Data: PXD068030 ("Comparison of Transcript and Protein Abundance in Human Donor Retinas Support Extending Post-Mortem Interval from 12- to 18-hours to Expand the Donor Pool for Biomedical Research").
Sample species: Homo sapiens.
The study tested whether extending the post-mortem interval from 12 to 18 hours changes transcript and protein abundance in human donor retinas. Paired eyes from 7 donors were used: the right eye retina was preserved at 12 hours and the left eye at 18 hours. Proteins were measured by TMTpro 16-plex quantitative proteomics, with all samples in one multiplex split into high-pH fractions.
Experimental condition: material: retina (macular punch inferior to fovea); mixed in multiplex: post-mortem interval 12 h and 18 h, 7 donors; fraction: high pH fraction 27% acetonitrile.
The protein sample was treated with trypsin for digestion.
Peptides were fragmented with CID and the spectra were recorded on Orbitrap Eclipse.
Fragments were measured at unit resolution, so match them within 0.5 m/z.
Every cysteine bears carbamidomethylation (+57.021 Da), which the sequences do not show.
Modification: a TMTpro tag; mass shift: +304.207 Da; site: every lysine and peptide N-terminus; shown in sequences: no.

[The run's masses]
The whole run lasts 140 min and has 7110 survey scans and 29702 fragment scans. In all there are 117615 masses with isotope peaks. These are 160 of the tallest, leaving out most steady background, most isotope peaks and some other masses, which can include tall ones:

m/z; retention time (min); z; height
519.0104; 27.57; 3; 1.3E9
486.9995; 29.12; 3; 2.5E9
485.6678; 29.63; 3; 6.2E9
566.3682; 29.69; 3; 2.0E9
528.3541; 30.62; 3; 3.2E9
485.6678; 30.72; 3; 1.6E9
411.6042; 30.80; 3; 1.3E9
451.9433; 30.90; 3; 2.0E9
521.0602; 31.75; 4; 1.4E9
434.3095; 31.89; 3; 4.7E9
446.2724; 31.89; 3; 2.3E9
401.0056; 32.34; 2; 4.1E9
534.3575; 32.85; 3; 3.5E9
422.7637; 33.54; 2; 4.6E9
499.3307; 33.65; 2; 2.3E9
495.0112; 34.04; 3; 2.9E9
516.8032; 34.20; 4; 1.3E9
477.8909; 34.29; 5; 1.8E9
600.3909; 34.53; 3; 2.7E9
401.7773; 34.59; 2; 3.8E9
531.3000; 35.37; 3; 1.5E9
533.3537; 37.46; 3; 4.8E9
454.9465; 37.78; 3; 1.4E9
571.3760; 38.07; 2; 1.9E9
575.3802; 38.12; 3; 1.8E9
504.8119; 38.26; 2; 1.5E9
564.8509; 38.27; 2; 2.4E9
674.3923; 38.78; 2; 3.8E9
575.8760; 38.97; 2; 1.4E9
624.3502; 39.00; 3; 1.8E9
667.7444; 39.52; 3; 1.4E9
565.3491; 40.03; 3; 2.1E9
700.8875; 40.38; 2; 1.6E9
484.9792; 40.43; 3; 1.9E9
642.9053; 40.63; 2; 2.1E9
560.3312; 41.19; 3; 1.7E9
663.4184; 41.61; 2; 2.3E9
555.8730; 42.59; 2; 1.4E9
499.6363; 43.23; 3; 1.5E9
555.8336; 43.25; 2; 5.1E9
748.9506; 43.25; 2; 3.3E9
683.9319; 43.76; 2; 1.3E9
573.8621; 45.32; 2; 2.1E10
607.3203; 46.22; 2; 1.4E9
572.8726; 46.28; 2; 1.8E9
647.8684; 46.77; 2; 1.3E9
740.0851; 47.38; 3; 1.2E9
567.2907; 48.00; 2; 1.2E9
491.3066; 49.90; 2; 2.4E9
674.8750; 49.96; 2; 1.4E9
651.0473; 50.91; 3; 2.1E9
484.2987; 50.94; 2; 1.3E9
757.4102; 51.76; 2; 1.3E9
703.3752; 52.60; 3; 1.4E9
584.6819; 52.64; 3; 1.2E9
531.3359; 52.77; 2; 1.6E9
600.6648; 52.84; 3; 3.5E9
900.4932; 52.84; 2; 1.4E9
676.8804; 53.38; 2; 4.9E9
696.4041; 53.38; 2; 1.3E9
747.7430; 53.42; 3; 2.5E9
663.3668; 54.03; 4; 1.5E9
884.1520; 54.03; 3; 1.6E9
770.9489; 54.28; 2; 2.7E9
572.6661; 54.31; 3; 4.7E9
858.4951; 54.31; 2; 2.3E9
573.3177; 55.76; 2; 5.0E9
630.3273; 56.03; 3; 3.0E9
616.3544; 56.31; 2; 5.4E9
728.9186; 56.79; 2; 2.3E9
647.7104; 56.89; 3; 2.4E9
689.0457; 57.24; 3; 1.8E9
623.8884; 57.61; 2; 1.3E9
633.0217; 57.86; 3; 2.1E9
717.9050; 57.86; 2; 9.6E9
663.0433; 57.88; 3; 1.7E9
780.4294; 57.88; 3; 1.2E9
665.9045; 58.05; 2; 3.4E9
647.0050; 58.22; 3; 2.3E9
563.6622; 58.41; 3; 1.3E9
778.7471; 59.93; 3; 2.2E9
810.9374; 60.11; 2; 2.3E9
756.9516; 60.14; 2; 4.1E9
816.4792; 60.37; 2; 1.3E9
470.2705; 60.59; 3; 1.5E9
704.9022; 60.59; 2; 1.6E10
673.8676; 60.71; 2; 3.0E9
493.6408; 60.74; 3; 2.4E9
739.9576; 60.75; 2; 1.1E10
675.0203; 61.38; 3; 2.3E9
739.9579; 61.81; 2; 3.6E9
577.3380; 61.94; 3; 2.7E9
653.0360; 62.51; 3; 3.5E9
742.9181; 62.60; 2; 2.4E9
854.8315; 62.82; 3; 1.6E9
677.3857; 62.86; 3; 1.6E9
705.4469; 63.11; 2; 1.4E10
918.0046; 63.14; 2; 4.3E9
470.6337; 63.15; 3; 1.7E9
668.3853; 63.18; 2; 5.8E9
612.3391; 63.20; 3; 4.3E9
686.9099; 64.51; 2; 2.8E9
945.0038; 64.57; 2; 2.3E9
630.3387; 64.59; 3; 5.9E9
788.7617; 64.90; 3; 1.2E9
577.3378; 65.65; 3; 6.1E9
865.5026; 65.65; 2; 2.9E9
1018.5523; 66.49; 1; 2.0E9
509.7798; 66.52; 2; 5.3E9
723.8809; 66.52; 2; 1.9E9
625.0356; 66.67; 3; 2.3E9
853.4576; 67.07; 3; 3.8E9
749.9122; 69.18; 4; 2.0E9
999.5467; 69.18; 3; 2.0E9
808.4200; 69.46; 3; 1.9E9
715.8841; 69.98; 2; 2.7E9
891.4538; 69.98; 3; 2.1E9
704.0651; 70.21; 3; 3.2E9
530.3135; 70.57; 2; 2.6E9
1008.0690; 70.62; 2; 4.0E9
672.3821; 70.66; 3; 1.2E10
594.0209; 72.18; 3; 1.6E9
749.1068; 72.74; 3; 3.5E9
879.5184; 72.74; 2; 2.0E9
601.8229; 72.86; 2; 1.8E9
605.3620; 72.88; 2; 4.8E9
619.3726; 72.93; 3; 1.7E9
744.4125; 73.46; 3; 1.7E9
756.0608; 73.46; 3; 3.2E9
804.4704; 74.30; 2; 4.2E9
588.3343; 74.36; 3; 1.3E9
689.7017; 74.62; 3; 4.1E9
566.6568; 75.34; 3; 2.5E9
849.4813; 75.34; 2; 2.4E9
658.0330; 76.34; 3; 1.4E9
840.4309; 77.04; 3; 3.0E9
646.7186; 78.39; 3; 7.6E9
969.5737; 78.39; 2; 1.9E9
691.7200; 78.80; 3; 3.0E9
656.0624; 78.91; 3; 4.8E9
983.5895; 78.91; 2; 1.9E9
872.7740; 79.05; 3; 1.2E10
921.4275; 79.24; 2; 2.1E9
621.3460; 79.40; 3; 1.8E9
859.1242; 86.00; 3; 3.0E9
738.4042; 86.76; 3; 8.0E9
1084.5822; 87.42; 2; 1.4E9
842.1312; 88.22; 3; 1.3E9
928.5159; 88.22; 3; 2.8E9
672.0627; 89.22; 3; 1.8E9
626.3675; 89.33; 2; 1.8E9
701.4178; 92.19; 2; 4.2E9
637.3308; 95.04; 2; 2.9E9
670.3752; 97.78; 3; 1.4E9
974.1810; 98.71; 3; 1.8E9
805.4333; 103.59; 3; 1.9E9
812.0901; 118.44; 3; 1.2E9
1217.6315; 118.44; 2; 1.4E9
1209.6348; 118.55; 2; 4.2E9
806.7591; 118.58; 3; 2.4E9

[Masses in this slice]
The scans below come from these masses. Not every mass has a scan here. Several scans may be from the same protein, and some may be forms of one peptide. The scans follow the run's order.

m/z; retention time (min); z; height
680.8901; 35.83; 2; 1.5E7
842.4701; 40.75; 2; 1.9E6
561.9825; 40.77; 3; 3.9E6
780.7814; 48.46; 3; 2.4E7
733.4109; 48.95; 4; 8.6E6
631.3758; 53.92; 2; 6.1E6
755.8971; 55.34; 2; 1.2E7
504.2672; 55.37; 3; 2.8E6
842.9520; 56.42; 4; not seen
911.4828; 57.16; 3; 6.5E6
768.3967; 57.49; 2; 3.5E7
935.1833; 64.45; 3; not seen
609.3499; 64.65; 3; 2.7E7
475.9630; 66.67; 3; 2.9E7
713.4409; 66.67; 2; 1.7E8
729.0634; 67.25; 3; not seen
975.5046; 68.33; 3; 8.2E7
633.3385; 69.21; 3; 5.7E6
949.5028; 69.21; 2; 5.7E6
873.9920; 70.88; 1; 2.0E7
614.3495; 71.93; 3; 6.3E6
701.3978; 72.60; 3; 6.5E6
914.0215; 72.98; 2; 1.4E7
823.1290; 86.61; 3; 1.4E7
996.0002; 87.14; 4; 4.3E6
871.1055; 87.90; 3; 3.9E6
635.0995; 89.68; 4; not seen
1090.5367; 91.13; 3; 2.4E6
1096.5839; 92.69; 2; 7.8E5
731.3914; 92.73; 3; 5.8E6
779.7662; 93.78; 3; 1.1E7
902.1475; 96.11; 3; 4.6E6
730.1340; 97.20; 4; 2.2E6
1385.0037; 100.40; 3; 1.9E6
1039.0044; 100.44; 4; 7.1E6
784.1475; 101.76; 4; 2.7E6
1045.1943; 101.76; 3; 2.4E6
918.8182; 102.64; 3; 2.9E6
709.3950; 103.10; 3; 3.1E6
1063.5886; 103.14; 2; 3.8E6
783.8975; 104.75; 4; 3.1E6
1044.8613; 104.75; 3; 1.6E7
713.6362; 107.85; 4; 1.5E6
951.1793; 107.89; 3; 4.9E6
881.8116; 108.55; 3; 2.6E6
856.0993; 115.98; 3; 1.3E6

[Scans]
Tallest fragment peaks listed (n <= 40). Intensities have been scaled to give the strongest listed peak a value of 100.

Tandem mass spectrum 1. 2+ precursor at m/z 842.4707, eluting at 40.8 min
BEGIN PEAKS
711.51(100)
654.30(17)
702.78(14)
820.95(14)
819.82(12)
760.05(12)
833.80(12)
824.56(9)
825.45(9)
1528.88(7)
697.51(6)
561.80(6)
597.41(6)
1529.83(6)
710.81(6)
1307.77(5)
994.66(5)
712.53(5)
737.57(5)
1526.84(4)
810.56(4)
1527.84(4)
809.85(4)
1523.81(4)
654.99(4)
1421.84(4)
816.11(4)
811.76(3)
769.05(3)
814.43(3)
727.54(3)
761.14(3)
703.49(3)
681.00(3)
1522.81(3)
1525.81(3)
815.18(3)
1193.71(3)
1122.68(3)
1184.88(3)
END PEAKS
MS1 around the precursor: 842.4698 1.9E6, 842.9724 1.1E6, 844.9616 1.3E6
Interpreted peaks: 711.51: b7++ | 654.30: b6++ | 760.05: b8++ | 833.80: precursor-H2O++ | 597.41: b5++ | 1307.77: b6+ | 994.66: b3+ | 737.57: b1+ | 1421.84: b7+ | 1193.71: b5+ | 1122.68: b4+
Top candidate: KQEQANNPF
P(correct): 99%
From: AP-3 complex subunit delta-1 (AP3D1, O14617)

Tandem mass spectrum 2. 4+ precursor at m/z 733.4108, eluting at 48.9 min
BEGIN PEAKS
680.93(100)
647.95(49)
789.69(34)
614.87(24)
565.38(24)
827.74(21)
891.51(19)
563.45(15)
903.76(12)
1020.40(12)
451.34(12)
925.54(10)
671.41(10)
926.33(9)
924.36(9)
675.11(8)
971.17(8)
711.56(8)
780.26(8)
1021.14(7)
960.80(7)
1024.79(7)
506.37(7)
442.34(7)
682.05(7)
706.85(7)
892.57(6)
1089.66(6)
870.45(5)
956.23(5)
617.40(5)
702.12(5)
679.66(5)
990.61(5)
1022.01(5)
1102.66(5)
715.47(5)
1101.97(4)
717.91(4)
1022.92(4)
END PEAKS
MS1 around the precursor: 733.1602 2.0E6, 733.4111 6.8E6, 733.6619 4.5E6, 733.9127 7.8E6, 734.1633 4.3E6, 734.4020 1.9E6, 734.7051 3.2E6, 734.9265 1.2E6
Interpreted peaks: no assignments
Top candidate: not identified

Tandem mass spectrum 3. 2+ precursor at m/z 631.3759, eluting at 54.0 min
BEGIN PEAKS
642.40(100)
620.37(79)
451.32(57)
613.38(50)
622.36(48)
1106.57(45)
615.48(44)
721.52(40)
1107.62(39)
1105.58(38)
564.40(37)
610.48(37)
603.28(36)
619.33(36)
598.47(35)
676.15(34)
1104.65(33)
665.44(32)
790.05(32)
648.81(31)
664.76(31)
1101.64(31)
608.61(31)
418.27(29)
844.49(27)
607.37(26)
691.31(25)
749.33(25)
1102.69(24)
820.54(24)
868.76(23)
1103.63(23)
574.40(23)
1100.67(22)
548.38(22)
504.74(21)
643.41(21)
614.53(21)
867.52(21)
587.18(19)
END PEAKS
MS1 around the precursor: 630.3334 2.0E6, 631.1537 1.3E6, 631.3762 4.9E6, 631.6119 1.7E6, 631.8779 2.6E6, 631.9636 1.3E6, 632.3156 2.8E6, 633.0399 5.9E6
Interpreted peaks: 642.40: y6+ | 620.37: b3+ | 622.36: precursor-H2O++ | 418.27: b1+ | 844.49: y8+ | 820.54: b5+ | 643.41: y6+ iso1
Top candidate: LSDISPIGR
P(correct): 85%
From: Kinesin-like protein KIF1B (KIF1B, O60333)

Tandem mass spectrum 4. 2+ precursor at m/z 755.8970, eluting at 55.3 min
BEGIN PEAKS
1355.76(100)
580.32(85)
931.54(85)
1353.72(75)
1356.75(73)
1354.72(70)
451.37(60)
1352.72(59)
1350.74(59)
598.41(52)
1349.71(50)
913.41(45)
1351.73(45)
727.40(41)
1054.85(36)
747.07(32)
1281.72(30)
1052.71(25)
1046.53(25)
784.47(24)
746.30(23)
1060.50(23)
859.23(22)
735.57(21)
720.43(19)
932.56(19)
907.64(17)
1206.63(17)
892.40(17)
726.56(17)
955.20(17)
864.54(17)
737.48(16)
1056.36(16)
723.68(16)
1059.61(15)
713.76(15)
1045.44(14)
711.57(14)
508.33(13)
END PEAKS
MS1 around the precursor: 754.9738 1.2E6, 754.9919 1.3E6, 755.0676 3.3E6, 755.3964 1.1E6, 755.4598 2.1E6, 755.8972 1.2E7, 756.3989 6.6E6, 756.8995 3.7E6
Interpreted peaks: 580.32: b2+ | 931.54: y5+ | 451.37: y1+ | 598.41: y2+ | 913.41: b5+ | 727.40: b3+ or y3+ | 747.07: precursor-H2O++ | 1046.53: y6+ | 784.47: y4+ | 1060.50: b6+ | 932.56: y5+ iso1
Top candidate: CDFGEFK
P(correct): 99%
From: Diacylglycerol kinase epsilon (DGKE, P52429)

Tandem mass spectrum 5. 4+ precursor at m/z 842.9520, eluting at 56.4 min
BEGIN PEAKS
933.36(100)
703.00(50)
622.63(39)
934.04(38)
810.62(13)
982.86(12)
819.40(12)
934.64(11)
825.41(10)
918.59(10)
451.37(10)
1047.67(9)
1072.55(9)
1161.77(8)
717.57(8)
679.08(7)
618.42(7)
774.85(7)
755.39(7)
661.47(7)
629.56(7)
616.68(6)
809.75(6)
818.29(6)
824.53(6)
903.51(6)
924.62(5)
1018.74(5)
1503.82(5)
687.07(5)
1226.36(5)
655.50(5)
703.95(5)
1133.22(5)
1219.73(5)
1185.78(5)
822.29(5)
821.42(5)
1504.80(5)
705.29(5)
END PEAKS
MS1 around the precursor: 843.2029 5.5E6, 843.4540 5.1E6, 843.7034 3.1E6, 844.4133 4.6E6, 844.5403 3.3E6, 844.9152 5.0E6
Interpreted peaks: 933.36: y13++ | 703.00: b11++ | 622.63: y13+++ | 810.62: y11-H2O++ | 982.86: y14++ | 819.40: b5+ or y11++ | 918.59: b6+ | 451.37: y1+ | 1047.67: b7+ | 1161.77: y18++ | 618.42: b3+ | 661.47: y3+ | 629.56: y8++ | 924.62: y13-H2O++ | 1018.74: y15++ | 1503.82: b12+ | 687.07: y9++ | 1226.36: y19++ | 1133.22: y17++ | 1219.73: b9+ | 1504.80: b12+ iso1
Top candidate: SLLSNVEGDNAVPMQHN[Deamidated]NRPTQPLK
P(correct): 55%
Alternatives: SLLSNVEGDNAVPMQHNN[Deamidated]RPTQPLK (prob. 35%); SLLSNVEGDNAVPMQHNNRPTQ[Deamidated]PLK (prob. 5%)
Localization is not certain.
From: Carbonic anhydrase 1 (CA1, P00915)

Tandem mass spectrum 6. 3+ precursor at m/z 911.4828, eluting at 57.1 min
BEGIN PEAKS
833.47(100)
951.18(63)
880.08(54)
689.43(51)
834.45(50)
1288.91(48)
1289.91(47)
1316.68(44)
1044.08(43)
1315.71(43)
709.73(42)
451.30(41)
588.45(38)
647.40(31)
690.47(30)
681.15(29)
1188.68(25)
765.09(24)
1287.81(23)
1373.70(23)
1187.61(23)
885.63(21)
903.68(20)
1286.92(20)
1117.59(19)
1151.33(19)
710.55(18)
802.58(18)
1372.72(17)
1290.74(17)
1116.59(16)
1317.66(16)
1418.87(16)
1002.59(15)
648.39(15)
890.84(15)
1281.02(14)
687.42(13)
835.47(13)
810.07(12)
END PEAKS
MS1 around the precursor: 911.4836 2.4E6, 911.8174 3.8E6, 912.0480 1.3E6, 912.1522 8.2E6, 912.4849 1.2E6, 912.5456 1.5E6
Interpreted peaks: 833.47: b5+ | 689.43: y3+ | 834.45: b5+ iso1 | 1316.68: b9+ iso1 | 1315.71: b9+ | 709.73: y10++ | 451.30: y1+ | 588.45: y2+ | 647.40: b3+ | 681.15: y9++ | 1187.61: b8+ | 885.63: y5-H2O+ | 903.68: y5+ | 802.58: y4+ | 1372.72: b10+ | 1116.59: b7+ | 1002.59: y6+ | 648.39: b3+ iso1
Top candidate: QVDGEPWAQGPCTVTITHK
P(correct): 99%
From: Diacylglycerol kinase epsilon (DGKE, P52429)

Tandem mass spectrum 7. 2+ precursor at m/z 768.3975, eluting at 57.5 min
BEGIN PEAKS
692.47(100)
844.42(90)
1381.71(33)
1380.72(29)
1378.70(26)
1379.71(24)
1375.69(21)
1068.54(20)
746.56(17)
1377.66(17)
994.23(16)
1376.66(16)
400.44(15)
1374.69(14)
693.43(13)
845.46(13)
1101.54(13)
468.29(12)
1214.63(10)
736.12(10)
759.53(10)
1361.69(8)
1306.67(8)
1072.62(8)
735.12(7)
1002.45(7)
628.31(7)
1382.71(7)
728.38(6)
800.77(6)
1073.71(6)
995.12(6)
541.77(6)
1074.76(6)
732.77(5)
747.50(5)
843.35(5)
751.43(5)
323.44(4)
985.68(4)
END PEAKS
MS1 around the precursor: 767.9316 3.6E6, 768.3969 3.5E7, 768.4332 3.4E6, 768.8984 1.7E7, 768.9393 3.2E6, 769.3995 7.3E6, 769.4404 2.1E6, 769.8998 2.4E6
Interpreted peaks: 692.47: y6+ | 844.42: b4+ | 1068.54: y9+ | 693.43: y6+ iso1 | 845.46: b4+ iso1 | 1101.54: b7+ | 468.29: b1+ | 1214.63: b8+ | 759.53: precursor-H2O++ | 1361.69: b9+ | 1002.45: b6+ | 628.31: b2+
Top candidate: YCTDTGVLFR
P(correct): 99%
From: Xaa-Pro dipeptidase (PEPD, P12955)

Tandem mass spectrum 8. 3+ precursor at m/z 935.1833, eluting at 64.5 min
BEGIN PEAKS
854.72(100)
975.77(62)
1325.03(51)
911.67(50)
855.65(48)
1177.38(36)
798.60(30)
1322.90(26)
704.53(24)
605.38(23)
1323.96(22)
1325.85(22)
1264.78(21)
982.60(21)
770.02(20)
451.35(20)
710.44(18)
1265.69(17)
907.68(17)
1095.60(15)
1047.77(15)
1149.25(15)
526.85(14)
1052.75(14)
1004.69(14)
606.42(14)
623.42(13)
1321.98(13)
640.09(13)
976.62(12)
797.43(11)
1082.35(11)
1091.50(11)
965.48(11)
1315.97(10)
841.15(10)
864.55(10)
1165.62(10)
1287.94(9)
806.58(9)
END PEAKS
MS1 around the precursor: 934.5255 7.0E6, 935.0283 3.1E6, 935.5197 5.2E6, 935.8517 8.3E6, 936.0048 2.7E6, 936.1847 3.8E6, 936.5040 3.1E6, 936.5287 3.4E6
Interpreted peaks: 854.72: b10++ or y6+ | 975.77: b12++ | 911.67: b11++ or a3+ | 1177.38: b17++ | 798.60: b9++ | 704.53: b7++ | 982.60: y7+ | 770.02: b8++ | 451.35: y1+ | 710.44: y4+ | 1095.60: y8+ | 1047.77: b14++ | 1149.25: y16++ | 526.85: b4++ | 1052.75: b4+ | 623.42: y3+ | 640.09: b6++ | 797.43: y5+ | 1082.35: b15-H2O++ | 1091.50: b15++ | 965.48: y7-NH3+
Top candidate: SDKLPEEMGLLQGSSGDK
P(correct): 99%
From: Cell surface glycoprotein MUC18 (MCAM, P43121)

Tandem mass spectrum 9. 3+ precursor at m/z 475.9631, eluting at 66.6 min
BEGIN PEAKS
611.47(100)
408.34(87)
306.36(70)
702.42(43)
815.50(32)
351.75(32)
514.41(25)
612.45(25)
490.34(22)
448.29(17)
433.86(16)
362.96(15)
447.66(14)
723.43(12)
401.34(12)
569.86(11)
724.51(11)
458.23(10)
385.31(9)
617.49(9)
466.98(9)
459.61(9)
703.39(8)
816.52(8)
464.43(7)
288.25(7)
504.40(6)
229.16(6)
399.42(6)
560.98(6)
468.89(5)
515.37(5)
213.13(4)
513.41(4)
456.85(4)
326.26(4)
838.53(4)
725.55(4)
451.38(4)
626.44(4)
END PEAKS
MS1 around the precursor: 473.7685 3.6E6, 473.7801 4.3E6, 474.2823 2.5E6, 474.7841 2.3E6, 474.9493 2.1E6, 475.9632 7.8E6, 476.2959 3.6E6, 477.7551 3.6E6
Interpreted peaks: 611.47: y5+ | 408.34: b5++ | 306.36: y5++ | 702.42: b4+ | 815.50: b5+ | 351.75: b4++ | 514.41: y4+ | 612.45: y5+ iso1 | 490.34: b2+ | 362.96: y6++ | 401.34: y3+ | 569.86: b8++ | 617.49: b9-H2O++ | 703.39: b4+ iso1 | 816.52: b5+ iso1 | 288.25: y2+ | 504.40: b7-H2O++ | 399.42: b5-H2O++ | 560.98: b8-H2O++ | 468.89: y8++ | 515.37: y4+ iso1 | 513.41: b7++ | 456.85: b6++ | 626.44: b9++
Top candidate: ANPDLPILIR
P(correct): 99%
From: NADH dehydrogenase [ubiquinone] 1 alpha subcomplex subunit 2 (NDUFA2, O43678)

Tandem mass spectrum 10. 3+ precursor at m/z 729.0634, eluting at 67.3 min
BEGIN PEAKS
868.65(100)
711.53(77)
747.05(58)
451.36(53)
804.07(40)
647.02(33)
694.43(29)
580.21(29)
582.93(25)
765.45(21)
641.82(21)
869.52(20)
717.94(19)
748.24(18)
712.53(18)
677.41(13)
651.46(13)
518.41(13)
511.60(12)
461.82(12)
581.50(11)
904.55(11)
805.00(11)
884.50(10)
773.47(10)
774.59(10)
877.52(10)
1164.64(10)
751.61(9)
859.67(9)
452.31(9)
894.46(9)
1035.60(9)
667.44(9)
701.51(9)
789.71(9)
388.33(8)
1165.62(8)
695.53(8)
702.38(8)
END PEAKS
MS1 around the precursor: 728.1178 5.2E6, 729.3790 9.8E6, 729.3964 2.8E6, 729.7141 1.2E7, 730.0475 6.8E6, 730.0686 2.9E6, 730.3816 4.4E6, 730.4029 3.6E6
Interpreted peaks: 582.93: b8++ | 641.82: y11++ | 651.46: b9++ | 511.60: y9++ | 904.55: b6+ | 884.50: y8+ | 773.47: b5+ | 1164.64: b8+ | 1165.62: b8+ iso1
Top candidate: NLALGMPYHGEEPLALR
P(correct): 90%
From: Isoform 2 of Spectrin beta chain, erythrocytic (SPTB, P11277-2)

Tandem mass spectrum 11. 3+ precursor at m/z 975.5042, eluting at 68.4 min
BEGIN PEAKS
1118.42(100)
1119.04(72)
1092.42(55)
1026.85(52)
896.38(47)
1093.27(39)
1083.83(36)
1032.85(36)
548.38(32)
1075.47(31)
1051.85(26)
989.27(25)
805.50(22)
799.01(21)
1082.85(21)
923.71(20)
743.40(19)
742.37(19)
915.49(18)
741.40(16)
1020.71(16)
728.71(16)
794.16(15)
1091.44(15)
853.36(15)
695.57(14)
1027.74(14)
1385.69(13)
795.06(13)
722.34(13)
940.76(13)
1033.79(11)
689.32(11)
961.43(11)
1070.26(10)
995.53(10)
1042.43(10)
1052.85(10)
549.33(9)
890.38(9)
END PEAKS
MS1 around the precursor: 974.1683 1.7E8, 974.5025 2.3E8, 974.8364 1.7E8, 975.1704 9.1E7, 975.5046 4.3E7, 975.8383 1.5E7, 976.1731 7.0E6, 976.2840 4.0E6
Interpreted peaks: no assignments
Top candidate: unidentified

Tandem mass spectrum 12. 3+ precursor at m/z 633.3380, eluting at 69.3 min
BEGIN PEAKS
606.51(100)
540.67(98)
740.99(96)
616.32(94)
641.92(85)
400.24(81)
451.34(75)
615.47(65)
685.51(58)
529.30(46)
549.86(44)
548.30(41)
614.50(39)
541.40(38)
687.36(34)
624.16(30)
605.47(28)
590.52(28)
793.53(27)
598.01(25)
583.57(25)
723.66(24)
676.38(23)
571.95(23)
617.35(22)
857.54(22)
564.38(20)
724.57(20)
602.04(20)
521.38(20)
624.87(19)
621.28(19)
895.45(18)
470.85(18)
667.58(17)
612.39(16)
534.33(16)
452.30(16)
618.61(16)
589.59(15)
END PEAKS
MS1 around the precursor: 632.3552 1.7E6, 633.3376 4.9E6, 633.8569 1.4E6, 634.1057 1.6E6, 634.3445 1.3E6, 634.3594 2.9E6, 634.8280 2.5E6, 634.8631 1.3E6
Interpreted peaks: 606.51: b8++ | 740.99: b11-H2O++ | 616.32: y6+ | 641.92: b9++ | 400.24: y4+ | 685.51: b10++ | 529.30: y5+ | 549.86: b7++ | 687.36: y7+ | 793.53: b4+ | 676.38: b10-H2O++ | 617.35: y6+ iso1 | 857.54: y9+ | 470.85: y10-H2O++ or b5++ | 612.39: b3-H2O+
Top candidate: DPIYFTGLASEPGAR
P(correct): 90%
From: Sortilin (SORT1, Q99523)

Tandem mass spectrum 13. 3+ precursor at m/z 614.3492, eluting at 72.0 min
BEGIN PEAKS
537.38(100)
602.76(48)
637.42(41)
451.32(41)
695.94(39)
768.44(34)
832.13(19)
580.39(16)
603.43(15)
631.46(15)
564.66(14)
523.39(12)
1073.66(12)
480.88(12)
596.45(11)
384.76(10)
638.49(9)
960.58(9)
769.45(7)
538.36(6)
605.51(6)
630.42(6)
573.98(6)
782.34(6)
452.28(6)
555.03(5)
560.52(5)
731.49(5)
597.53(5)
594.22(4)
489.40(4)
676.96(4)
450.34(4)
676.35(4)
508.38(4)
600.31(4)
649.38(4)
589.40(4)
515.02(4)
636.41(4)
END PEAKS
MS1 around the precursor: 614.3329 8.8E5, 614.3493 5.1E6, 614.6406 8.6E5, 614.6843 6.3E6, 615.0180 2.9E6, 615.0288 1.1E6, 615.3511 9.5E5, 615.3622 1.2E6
Interpreted peaks: 537.38: b7++ | 602.76: b8++ | 637.42: y3+ | 451.32: y1+ | 695.94: b10++ | 768.44: y4+ | 580.39: y2+ | 631.46: b9++ | 1073.66: b7+ | 480.88: b6++ | 384.76: y4++ | 638.49: y3+ iso1 | 960.58: b6+ | 769.45: y4+ iso1 | 452.28: y1+ iso1 | 731.49: b4+ | 489.40: y6-H2O++ | 600.31: b3-H2O+
Top candidate: ELAIDNIMGEK
P(correct): 99%
From: Protein Aster-B (GRAMD1B, Q3KR37)

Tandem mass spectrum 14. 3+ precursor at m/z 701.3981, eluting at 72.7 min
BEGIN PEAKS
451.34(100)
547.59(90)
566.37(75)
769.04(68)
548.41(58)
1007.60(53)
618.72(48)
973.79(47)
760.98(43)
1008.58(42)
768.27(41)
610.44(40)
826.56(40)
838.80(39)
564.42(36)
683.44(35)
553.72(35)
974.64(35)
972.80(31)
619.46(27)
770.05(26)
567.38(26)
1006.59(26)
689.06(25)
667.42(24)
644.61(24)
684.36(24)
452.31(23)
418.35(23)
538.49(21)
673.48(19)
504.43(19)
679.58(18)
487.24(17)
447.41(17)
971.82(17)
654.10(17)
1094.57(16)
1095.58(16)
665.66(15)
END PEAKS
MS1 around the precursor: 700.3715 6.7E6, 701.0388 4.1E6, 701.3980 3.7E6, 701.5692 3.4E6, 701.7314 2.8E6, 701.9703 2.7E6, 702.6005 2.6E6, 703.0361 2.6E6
Interpreted peaks: no assignments
Top candidate: unassigned

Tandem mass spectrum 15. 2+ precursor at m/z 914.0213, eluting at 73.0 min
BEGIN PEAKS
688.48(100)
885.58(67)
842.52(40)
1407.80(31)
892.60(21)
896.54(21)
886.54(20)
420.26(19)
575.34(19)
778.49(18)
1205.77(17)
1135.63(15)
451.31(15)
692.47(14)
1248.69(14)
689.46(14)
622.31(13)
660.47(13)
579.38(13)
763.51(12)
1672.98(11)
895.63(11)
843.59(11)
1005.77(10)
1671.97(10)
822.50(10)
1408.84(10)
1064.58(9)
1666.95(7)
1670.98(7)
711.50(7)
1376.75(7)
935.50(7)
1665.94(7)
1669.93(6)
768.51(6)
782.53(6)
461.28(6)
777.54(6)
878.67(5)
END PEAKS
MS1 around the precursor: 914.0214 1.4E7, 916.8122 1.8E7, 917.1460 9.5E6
Interpreted peaks: 1407.80: y10+ | 892.60: y5+ | 420.26: b1+ | 1205.77: y8+ | 1135.63: b8+ | 451.31: y1+ | 692.47: y3+ | 1248.69: b9+ | 622.31: b3+ | 579.38: y2+ | 763.51: y4+ | 1005.77: y6+ | 822.50: b5+ | 1408.84: y10+ iso1 | 1064.58: b7+ | 1376.75: b10+ | 935.50: b6+
Top candidate: N[Deamidated]SDSILEAIQK
P(correct): 99%
From: NADH dehydrogenase [ubiquinone] flavoprotein 2, mitochondrial (NDUFV2, P19404)

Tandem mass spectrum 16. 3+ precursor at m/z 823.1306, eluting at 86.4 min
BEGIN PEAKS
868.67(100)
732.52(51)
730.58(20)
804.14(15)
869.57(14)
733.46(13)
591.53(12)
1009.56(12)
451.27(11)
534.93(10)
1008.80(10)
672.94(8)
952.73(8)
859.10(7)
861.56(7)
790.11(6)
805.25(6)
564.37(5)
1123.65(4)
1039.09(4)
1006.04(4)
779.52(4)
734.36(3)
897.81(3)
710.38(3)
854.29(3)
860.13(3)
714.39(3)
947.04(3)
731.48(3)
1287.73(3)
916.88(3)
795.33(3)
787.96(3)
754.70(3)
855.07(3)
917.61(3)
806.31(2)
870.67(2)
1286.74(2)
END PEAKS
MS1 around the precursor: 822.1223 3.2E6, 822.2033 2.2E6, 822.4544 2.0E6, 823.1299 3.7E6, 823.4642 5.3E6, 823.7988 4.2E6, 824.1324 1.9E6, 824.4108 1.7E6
Interpreted peaks: 868.67: b12++ | 732.52: y4+ | 730.58: b10++ | 804.14: b11++ | 733.46: y4+ iso1 | 591.53: b8++ | 451.27: y1+ | 534.93: b7++ | 1008.80: y6+ or b15++ | 672.94: b9++ | 952.73: b14++ | 861.56: y5+ | 564.37: y2+ | 1123.65: y7+ | 1286.74: y8+
Top candidate: DLAHVVEIYDFEPALK
P(correct): 99%
From: R3H and coiled-coil domain-containing protein 1 (R3HCC1, Q9Y3T6)

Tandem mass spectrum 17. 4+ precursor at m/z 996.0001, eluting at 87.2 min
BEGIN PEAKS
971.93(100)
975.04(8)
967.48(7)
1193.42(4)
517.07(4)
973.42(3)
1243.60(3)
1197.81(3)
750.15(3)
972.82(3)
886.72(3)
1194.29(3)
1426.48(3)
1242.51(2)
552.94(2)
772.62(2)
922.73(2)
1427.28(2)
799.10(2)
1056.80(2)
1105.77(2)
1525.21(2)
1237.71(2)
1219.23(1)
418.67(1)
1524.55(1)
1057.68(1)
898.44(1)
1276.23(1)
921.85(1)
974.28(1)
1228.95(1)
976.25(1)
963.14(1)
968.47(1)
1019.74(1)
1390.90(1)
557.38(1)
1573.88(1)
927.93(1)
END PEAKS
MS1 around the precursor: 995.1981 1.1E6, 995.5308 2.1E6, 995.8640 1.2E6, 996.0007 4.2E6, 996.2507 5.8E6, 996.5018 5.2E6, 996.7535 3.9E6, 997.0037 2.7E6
Interpreted peaks: 971.93: precursor-H3PO4++++ | 1193.42: b16++ | 517.07: b4++ | 886.72: b11++ | 552.94: y9++ | 772.62: b9++
Top candidate: KVPVPEGLDLDAWINEPLS[Phospho]DSESEDERPR
P(correct): 45%
Alternatives: KVPVPEGLDLDAWINEPLSDSES[Phospho]EDERPR (prob. 35%); KVPVPEGLDLDAWINEPLSDS[Phospho]ESEDERPR (prob. 10%)
Localization is not certain.
From: AP-3 complex subunit delta-1 (AP3D1, O14617)

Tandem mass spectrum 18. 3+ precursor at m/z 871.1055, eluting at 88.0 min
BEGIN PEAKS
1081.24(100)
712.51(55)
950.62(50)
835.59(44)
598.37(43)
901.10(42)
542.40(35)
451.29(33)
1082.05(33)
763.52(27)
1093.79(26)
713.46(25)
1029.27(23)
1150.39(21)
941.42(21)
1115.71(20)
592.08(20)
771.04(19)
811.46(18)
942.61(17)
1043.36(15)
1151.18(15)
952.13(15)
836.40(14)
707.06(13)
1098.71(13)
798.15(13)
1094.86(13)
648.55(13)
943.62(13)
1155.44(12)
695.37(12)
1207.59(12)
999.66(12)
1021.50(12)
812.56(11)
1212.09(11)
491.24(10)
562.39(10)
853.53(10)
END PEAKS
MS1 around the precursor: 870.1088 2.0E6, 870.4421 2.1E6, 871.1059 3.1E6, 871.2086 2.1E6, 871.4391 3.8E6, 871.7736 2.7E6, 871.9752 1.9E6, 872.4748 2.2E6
Interpreted peaks: 1081.24: b17++ | 712.51: y3+ | 950.62: b15++ or b6+ | 835.59: b13++ | 598.37: y2+ | 901.10: b14++ | 451.29: y1+ | 713.46: y3+ iso1 | 941.42: b15-H2O++ | 771.04: b12++ | 811.46: y4+ | 695.37: y3-NH3+ | 1207.59: b9+ | 1021.50: b7+ | 812.56: y4+ iso1 | 491.24: b1+ | 562.39: b2+
Top candidate: WASEN[Deamidated]GASVEGFEMVNFK
P(correct): 90%
From: Actin-histidine N-methyltransferase (SETD3, Q86TU7)

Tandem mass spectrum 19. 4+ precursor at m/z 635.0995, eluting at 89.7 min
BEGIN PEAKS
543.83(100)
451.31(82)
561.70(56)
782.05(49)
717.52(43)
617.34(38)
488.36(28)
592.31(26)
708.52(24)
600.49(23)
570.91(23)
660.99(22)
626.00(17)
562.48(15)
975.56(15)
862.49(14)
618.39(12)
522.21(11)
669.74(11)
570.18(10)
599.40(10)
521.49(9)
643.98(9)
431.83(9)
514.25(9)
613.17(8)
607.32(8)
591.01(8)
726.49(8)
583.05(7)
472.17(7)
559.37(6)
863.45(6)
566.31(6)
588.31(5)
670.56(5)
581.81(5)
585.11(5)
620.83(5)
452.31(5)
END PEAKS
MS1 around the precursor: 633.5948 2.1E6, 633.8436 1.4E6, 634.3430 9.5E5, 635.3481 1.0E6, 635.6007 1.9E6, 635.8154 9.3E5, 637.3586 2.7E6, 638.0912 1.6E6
Interpreted peaks: 543.83: y7++ | 451.31: y1+ | 782.05: y11++ | 717.52: b10-H2O++ | 617.34: b8-H2O++ | 708.52: y10++ | 600.49: y8++ | 660.99: b9-H2O++ | 975.56: b6+ or b15++ | 862.49: b5+ | 669.74: b9++ | 643.98: y9++ | 726.49: b10++ | 559.37: y12+++ | 863.45: b5+ iso1 | 588.31: y2+ | 452.31: y1+ iso1
Top candidate: SLEDLIFESLPENASHK
P(correct): 99%
From: Arginyl-tRNA--protein transferase 1 (ATE1, O95260)

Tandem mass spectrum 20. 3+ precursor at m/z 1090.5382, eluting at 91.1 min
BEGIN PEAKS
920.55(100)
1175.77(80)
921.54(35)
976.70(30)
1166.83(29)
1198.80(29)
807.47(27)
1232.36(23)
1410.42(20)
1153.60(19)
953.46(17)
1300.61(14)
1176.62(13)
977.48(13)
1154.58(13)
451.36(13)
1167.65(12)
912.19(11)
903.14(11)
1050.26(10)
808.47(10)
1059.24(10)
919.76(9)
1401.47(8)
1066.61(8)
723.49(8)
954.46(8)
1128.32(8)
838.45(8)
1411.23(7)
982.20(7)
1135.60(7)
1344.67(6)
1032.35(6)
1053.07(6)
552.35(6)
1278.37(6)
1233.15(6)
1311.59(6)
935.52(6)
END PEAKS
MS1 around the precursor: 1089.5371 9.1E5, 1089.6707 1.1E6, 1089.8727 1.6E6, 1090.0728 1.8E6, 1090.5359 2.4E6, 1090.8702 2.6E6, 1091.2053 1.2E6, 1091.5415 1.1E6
Interpreted peaks: 920.55: b5+ | 1175.77: y18++ | 921.54: b5+ iso1 | 976.70: b14-H2O++ | 807.47: b4+ | 1232.36: y19++ | 1410.42: b22++ | 1153.60: y8+ | 953.46: y6+ | 1300.61: y9+ | 1154.58: y8+ iso1 | 451.36: y1+ | 912.19: b13++ | 903.14: b13-H2O++ | 1050.26: b15-H2O++ | 808.47: b4+ iso1 | 1059.24: b15++ | 1066.61: y7+ | 723.49: y4+ | 954.46: y6+ iso1 | 838.45: y5+ | 1135.60: y8-H2O+ | 552.35: y2+ | 935.52: y6-H2O+
Top candidate: NFQILPCEDDGQTFFSLDDGNTK
P(correct): 99%
From: Growth factor receptor-bound protein 10 (GRB10, Q13322)

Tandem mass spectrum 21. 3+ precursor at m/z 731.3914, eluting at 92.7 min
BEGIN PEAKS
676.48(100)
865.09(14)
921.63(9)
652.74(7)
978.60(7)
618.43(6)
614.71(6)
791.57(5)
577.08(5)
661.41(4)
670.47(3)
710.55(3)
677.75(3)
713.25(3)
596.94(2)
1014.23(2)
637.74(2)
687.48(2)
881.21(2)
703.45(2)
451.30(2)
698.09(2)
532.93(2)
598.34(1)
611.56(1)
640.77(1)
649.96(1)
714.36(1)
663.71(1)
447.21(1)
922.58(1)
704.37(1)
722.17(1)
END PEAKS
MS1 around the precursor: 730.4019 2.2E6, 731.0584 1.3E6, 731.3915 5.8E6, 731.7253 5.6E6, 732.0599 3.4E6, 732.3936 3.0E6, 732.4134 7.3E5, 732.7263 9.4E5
Interpreted peaks: 676.48: b12+++ | 865.09: b9++ | 921.63: b10++ | 978.60: b11++ | 791.57: b8++ | 661.41: b6++ | 596.94: b5++ | 1014.23: b12++
Top candidate: KDVLQEMEM[Oxidation]LNAF
P(correct): 90%
Alternatives: KDVLQEM[Oxidation]EMLNAF (prob. 10%)
Localization is not certain.
From: Vesicle-fusing ATPase (NSF, P46459)

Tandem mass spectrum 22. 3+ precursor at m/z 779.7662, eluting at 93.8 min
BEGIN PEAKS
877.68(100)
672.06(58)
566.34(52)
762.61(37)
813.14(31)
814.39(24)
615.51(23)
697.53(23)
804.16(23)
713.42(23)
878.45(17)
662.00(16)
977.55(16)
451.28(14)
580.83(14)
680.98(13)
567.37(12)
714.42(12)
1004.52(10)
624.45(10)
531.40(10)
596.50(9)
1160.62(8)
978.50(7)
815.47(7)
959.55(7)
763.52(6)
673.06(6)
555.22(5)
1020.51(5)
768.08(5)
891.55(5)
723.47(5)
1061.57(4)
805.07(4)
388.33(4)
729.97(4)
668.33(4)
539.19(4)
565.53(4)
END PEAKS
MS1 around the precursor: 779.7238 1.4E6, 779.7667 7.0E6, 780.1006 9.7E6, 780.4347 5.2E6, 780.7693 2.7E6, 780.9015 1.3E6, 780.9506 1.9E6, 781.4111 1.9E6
Interpreted peaks: 877.68: b13-H2O++ | 672.06: b10-H2O++ | 566.34: y2+ | 762.61: b11++ | 813.14: b12++ | 615.51: b9-H2O++ | 804.16: b12-H2O++ | 713.42: y3+ | 977.55: y5+ | 451.28: y1+ | 680.98: b10++ | 567.37: y2+ iso1 | 714.42: y3+ iso1 | 624.45: b9++ | 531.40: b7++ | 1160.62: b8+ | 978.50: y5+ iso1 | 959.55: y5-H2O+ | 1061.57: b7+
Top candidate: SIGQEIEVSLYTFDK
P(correct): 99%
From: Vesicle-fusing ATPase (NSF, P46459)

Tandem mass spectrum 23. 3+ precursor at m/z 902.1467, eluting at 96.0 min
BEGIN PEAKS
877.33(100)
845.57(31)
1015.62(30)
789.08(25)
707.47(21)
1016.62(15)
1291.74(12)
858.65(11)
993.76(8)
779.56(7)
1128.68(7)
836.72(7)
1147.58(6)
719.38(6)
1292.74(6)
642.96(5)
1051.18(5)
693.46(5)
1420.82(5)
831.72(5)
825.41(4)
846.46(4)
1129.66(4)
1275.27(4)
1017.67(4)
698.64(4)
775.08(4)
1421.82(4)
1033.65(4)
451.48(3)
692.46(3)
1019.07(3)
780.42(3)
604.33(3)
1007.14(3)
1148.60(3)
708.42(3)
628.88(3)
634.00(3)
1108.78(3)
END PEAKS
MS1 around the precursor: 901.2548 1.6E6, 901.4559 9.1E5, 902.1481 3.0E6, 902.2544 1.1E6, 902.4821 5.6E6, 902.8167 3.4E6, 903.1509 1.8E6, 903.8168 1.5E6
Interpreted peaks: 845.57: b12++ | 1015.62: y9+ | 789.08: b11++ | 707.47: b10++ | 1016.62: y9+ iso1 | 1291.74: y11+ | 993.76: y17++ | 779.56: y13++ | 1128.68: y10+ | 1147.58: b8+ | 719.38: b4+ | 1292.74: y11+ iso1 | 642.96: b9++ | 1051.18: y18++ | 1420.82: y12+ | 1421.82: y12+ iso1 | 1033.65: b7+ | 692.46: y6+ | 604.33: b3+ | 1007.14: b15++ | 1148.60: b8+ iso1 | 1108.78: y19++
Top candidate: IAN[Deamidated]DNSLNHEYLPILGLAEFR
P(correct): 95%
From: Aspartate aminotransferase, cytoplasmic (GOT1, P17174)

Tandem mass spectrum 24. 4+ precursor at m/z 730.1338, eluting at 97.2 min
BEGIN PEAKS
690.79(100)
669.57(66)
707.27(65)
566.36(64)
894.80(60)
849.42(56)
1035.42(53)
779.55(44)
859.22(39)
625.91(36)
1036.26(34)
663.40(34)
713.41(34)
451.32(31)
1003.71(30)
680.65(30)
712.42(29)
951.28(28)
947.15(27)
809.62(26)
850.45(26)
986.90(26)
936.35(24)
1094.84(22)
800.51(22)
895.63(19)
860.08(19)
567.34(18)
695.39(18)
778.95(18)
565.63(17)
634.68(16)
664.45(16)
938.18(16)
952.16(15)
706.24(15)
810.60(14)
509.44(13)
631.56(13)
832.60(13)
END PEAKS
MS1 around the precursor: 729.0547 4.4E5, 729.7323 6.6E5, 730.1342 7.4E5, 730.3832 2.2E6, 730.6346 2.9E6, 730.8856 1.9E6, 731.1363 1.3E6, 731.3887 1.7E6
Interpreted peaks: 690.79: y19+++ | 894.80: y16++ | 849.42: b4+ | 1035.42: y19++ | 859.22: y15++ | 663.40: b3+ | 951.28: y17++ | 809.62: y14++ | 850.45: b4+ iso1 | 986.90: y18++ | 800.51: b12++ or y14-H2O++ | 695.39: y12++ | 634.68: y17+++ | 664.45: b3+ iso1 | 509.44: b6++
Top candidate: DQDWPALAVDLAHHLQVSEDVVR
P(correct): 90%
From: Rab3 GTPase-activating protein non-catalytic subunit (RAB3GAP2, Q9H2M9)

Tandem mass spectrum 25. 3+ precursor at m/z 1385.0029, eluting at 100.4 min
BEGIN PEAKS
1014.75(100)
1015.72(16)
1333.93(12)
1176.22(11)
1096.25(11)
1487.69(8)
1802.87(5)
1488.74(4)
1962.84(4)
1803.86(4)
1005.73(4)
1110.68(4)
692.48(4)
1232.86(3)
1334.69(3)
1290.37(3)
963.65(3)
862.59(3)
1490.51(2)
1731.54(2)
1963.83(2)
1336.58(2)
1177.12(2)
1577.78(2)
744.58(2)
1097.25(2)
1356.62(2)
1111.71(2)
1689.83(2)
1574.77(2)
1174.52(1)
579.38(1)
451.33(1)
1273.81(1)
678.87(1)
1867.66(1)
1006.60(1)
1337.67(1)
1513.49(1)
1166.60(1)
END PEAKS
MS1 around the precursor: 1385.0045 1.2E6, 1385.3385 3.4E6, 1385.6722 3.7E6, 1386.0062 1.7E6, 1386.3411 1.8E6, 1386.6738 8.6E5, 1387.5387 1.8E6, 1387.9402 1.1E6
Interpreted peaks: 1014.75: y15++ | 1333.93: y20++ | 1176.22: y17++ | 1096.25: y16++ | 1487.69: b11+ | 1802.87: b14+ | 1488.74: b11+ iso1 | 1962.84: b15+ | 1803.86: b14+ iso1 | 1005.73: y15-H2O++ | 1110.68: y7+ | 692.48: y3+ | 1232.86: y18++ | 1290.37: y19++ | 963.65: y6+ | 862.59: y5+ | 1490.51: y23++ | 1731.54: b28++ | 1963.83: b15+ iso1 | 1111.71: y7+ iso1 | 1689.83: b13+ | 1574.77: b12+ | 1174.52: b8+ | 579.38: y2+ | 451.33: y1+ | 1273.81: y8+
Top candidate: DGEGSCYTSLISDICYPPQEDSTYFTGILQK
P(correct): 99%
From: Reticulon-1 (RTN1, Q16799)

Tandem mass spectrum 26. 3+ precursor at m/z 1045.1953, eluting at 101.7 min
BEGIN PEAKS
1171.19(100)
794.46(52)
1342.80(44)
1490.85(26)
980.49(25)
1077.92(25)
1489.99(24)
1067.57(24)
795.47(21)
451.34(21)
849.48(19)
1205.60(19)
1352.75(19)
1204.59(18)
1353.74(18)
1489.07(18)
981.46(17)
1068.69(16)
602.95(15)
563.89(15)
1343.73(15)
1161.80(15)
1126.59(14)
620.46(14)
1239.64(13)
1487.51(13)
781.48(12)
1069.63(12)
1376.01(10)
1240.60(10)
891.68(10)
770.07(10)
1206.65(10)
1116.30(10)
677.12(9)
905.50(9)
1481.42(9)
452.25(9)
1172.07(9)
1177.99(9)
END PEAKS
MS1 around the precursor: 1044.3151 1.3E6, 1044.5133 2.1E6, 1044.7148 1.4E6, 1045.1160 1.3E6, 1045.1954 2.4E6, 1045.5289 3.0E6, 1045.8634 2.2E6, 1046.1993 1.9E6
Interpreted peaks: 794.46: y4+ | 980.49: y6+ | 1077.92: b15++ | 1067.57: y7+ | 795.47: y4+ iso1 | 451.34: y1+ | 1352.75: b9+ | 1204.59: y8+ | 1353.74: b9+ iso1 | 981.46: y6+ iso1 | 1068.69: y7+ iso1 | 602.95: y8++ | 1161.80: b17-H2O++ | 1126.59: b7+ | 620.46: b8++ | 1239.64: b8+ | 781.48: b4+ | 1240.60: b8+ iso1 | 891.68: y12++ | 770.07: b10++ | 905.50: y5-H2O+
Top candidate: FSELSEELLWEYVHSGEPMDK
P(correct): 99%
From: Probable bifunctional dTTP/UTP pyrophosphatase/methyltransferase protein (ASMTL, O95671)

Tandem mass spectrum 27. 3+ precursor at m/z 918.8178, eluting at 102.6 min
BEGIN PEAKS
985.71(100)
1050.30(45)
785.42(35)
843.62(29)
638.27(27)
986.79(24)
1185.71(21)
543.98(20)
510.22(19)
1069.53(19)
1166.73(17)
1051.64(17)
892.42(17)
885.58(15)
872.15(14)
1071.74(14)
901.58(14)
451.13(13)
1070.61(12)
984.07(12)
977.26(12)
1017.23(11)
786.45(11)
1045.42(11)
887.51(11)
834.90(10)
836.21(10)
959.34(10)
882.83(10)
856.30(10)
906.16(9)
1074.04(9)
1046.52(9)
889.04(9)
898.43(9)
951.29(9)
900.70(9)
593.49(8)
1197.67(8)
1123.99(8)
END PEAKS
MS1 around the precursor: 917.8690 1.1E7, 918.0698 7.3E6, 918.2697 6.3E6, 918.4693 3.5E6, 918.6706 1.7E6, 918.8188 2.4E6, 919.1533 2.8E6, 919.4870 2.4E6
Interpreted peaks: 985.71: b16++ | 1050.30: b17-H2O++ | 785.42: y6+ | 843.62: b13++ | 638.27: y5+ | 1185.71: b9+ | 510.22: y4+ | 1069.53: y9+ | 1166.73: b19++ | 872.15: b14++ | 1070.61: y9+ iso1 | 786.45: y6+ iso1 | 898.43: y7+ | 900.70: b6+ | 1197.67: y10+
Top candidate: QVIALADAVEENQGNLFQSFTR
P(correct): 90%
From: Protein PTHB1 (BBS9, Q3SYG4)

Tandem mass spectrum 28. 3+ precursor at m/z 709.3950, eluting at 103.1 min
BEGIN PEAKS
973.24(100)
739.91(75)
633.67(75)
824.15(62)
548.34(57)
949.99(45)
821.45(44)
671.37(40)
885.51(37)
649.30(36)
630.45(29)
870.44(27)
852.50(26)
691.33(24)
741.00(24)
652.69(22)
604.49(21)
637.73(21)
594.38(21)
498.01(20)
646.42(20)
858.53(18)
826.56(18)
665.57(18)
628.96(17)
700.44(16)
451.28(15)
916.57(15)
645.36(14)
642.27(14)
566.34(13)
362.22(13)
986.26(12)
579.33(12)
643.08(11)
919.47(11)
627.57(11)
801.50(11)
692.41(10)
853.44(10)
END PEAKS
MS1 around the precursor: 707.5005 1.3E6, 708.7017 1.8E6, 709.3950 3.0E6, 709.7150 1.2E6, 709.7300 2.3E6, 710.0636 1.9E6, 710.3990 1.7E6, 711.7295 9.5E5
Interpreted peaks: 973.24: b15++ | 824.15: b12++ | 630.45: b3+ | 870.44: y7+ | 852.50: b13++ or y7-H2O+ | 826.56: b5+ | 628.96: b9++ | 916.57: b14++ | 579.33: y5+
Top candidate: VILPVSVDEYQVGQLY
P(correct): 90%
From: Phosphatidylinositol transfer protein alpha isoform (PITPNA, Q00169)

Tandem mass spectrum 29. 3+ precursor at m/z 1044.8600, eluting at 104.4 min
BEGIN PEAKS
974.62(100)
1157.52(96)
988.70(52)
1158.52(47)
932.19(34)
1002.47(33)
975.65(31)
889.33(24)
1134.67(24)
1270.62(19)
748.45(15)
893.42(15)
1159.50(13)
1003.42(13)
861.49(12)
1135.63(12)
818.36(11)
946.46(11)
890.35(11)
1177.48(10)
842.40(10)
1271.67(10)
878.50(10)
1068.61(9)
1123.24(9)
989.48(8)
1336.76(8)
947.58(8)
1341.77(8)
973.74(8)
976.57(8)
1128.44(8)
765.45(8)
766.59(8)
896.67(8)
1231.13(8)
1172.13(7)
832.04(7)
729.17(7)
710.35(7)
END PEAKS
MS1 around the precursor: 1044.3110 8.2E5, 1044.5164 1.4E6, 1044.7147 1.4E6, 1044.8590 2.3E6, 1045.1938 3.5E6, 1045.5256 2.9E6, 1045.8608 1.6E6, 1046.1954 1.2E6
Interpreted peaks: 974.62: b7+ | 1157.52: y10+ | 988.70: b16++ | 1158.52: y10+ iso1 | 932.19: b15++ | 975.65: b7+ iso1 | 1134.67: b8+ | 1270.62: y11+ | 748.45: b5+ | 861.49: b6+ | 1135.63: b8+ iso1 | 946.46: y8+ | 1271.67: y11+ iso1 | 1336.76: b22++ | 947.58: y8+ iso1 | 1341.77: y12+ or b10-H2O+ | 896.67: b14++ | 832.04: b13++
Top candidate: GTSVVLICPQDGMEAIPNPFIQQQDA
P(correct): 90%
From: U6 snRNA-associated Sm-like protein LSm7 (LSM7, Q9UK45)

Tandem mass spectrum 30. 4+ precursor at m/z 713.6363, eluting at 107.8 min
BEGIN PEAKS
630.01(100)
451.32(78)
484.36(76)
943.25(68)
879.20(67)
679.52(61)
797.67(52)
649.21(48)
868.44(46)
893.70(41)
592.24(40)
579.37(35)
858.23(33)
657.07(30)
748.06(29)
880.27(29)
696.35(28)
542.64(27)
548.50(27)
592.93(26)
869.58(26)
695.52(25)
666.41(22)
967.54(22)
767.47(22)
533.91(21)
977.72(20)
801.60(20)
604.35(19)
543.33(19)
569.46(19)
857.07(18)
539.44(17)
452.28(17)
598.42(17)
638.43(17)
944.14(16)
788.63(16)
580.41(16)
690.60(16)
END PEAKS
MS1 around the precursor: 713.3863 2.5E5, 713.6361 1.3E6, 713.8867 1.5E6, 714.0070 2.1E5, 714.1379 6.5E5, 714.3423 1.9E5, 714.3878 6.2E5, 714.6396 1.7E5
Interpreted peaks: 451.32: y1+ | 943.25: y14++ | 879.20: y13++ | 797.67: y12++ | 868.44: b5+ | 893.70: b13++ | 579.37: y2+ | 858.23: b12++ | 748.06: y11++ | 869.58: b5+ iso1 | 666.41: y3+ | 967.54: b6+ | 767.47: y4+ | 533.91: y7++ | 977.72: b15-H2O++ | 801.60: b11++ | 569.46: y8++ | 452.28: y1+ iso1 | 638.43: b3+ | 788.63: y12-H2O++ | 580.41: y2+ iso1 | 690.60: y10++
Top candidate: YAVDDVQYVDEIASVLTSQK
P(correct): 99%
From: Xaa-Pro dipeptidase (PEPD, P12955)

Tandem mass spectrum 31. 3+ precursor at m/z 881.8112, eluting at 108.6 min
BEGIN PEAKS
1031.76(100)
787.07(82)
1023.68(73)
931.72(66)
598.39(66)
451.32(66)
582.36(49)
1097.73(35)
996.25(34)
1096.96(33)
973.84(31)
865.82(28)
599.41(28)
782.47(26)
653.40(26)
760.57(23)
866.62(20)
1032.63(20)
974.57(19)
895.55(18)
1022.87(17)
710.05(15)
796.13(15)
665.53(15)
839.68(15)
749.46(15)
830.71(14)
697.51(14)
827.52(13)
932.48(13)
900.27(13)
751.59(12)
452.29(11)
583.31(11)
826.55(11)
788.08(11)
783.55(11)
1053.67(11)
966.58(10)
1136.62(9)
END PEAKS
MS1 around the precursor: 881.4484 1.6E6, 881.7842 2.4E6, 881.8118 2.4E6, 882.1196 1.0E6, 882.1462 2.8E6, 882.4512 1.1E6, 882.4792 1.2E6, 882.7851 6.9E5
Interpreted peaks: 1031.76: b17++ | 787.07: b12-H2O++ | 931.72: b15++ | 451.32: y1+ | 582.36: y2+ | 996.25: b16++ | 1096.96: b18++ | 782.47: y4+ | 653.40: y3+ | 760.57: b11++ | 895.55: y5+ | 710.05: b10++ | 796.13: b12++ | 665.53: b9-H2O++ | 839.68: b13++ | 751.59: b11-H2O++ | 452.29: y1+ iso1 | 583.31: y2+ iso1 | 783.55: y4+ iso1 | 1053.67: y7+ | 966.58: y6+
Top candidate: EWLLAEETAATASAIEAMK
P(correct): 90%
From: TRIO and F-actin-binding protein (TRIOBP, Q9H2D6)

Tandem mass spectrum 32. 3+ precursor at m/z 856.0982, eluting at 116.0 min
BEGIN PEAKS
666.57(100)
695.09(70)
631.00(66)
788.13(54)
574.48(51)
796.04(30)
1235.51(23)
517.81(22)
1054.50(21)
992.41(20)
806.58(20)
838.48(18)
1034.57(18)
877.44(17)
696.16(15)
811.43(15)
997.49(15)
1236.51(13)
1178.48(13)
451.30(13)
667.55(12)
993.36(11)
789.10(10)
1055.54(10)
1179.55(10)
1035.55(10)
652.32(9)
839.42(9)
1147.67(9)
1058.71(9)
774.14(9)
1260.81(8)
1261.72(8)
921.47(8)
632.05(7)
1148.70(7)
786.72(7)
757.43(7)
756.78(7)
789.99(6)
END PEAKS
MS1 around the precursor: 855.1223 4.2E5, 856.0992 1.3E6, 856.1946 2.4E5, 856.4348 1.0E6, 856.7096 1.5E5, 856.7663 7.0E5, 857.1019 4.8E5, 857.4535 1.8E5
Interpreted peaks: 666.57: b10++ | 695.09: b11++ | 631.00: b9++ | 788.13: b12++ | 574.48: b8++ | 1235.51: y11+ | 517.81: b7++ | 992.41: y9+ | 1034.57: b7+ | 877.44: y8+ | 1236.51: y11+ iso1 | 1178.48: y10+ | 993.36: y9+ iso1 | 1179.55: y10+ iso1 | 1035.55: b7+ iso1 | 652.32: y6+ | 1147.67: b8+ | 1260.81: b9+ | 1261.72: b9+ iso1 | 921.47: b6+ | 1148.70: b8+ iso1
Top candidate: EDLMAGIIIAGWDPQEGGQVY
P(correct): 90%
From: Proteasome subunit beta type-6 (PSMB6, P28072)

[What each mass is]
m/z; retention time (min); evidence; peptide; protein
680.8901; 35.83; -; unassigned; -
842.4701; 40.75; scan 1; KQEQANNPF; AP3D1
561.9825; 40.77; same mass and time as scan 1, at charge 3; KQEQANNPF; AP3D1
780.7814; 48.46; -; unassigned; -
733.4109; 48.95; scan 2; unassigned; -
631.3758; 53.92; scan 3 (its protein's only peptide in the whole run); LSDISPIGR; KIF1B (rests on one peptide)
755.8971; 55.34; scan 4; CDFGEFK; DGKE
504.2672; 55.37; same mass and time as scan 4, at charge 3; CDFGEFK; DGKE
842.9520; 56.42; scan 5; SLLSNVEGDNAVPMQHN[Deamidated]NRPTQPLK (site uncertain); CA1
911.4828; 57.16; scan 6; QVDGEPWAQGPCTVTITHK; DGKE
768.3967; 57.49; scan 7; YCTDTGVLFR; PEPD
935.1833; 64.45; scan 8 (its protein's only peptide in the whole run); SDKLPEEMGLLQGSSGDK; MCAM (rests on one peptide)
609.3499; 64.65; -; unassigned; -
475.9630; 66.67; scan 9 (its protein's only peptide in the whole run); ANPDLPILIR; NDUFA2 (rests on one peptide)
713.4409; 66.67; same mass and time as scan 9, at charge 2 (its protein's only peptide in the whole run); ANPDLPILIR; NDUFA2 (rests on one peptide)
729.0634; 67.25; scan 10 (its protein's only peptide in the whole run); NLALGMPYHGEEPLALR; SPTB (rests on one peptide)
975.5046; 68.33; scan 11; unassigned; -
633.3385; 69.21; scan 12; DPIYFTGLASEPGAR; SORT1
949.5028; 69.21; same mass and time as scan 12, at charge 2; DPIYFTGLASEPGAR; SORT1
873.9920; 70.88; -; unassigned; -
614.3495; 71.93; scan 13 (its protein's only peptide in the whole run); ELAIDNIMGEK; GRAMD1B (rests on one peptide)
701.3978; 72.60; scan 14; unassigned; -
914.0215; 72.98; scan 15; N[Deamidated]SDSILEAIQK; NDUFV2
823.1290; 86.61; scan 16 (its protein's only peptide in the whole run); DLAHVVEIYDFEPALK; R3HCC1 (rests on one peptide)
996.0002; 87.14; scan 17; KVPVPEGLDLDAWINEPLS[Phospho]DSESEDERPR (site uncertain); AP3D1
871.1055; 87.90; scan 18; WASEN[Deamidated]GASVEGFEMVNFK; SETD3
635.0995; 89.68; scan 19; SLEDLIFESLPENASHK; ATE1
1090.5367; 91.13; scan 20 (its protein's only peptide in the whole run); NFQILPCEDDGQTFFSLDDGNTK; GRB10 (rests on one peptide)
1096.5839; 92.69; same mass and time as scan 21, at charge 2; KDVLQEMEM[Oxidation]LNAF (site uncertain); NSF
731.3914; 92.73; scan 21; KDVLQEMEM[Oxidation]LNAF (site uncertain); NSF
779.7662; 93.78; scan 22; SIGQEIEVSLYTFDK; NSF
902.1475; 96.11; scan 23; IAN[Deamidated]DNSLNHEYLPILGLAEFR; GOT1
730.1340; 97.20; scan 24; DQDWPALAVDLAHHLQVSEDVVR; RAB3GAP2
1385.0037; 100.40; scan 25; DGEGSCYTSLISDICYPPQEDSTYFTGILQK; RTN1
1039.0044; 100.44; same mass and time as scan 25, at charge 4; DGEGSCYTSLISDICYPPQEDSTYFTGILQK; RTN1
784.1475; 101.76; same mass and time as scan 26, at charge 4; FSELSEELLWEYVHSGEPMDK; ASMTL
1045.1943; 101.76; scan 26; FSELSEELLWEYVHSGEPMDK; ASMTL
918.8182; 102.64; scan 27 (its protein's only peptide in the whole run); QVIALADAVEENQGNLFQSFTR; BBS9 (rests on one peptide)
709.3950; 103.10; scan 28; VILPVSVDEYQVGQLY; PITPNA
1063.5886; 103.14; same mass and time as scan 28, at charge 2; VILPVSVDEYQVGQLY; PITPNA
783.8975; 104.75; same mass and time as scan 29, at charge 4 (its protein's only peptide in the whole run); GTSVVLICPQDGMEAIPNPFIQQQDA; LSM7 (rests on one peptide)
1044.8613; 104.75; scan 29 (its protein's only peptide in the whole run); GTSVVLICPQDGMEAIPNPFIQQQDA; LSM7 (rests on one peptide)
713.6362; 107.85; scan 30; YAVDDVQYVDEIASVLTSQK; PEPD
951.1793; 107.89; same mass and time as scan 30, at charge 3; YAVDDVQYVDEIASVLTSQK; PEPD
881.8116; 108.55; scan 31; EWLLAEETAATASAIEAMK; TRIOBP
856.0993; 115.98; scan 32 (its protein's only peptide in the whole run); EDLMAGIIIAGWDPQEGGQVY; PSMB6 (rests on one peptide)

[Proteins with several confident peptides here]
- Scans 1 and 17: 2 peptides of AP-3 complex subunit delta-1 (AP3D1, O14617). These scans cover residues 614-642 and 673-681 of its 1153 residues.
- Scans 4 and 6: 2 peptides of Diacylglycerol kinase epsilon (DGKE, P52429). These scans cover residues 177-183 and 519-537 of its 567 residues.
- Scans 7 and 30: 2 peptides of Xaa-Pro dipeptidase (PEPD, P12955). These scans cover residues 57-66 and 121-140 of its 493 residues.
- Scans 21 and 22: 2 peptides of Vesicle-fusing ATPase (NSF, P46459). These scans cover residues 73-87 and 649-661 of its 744 residues.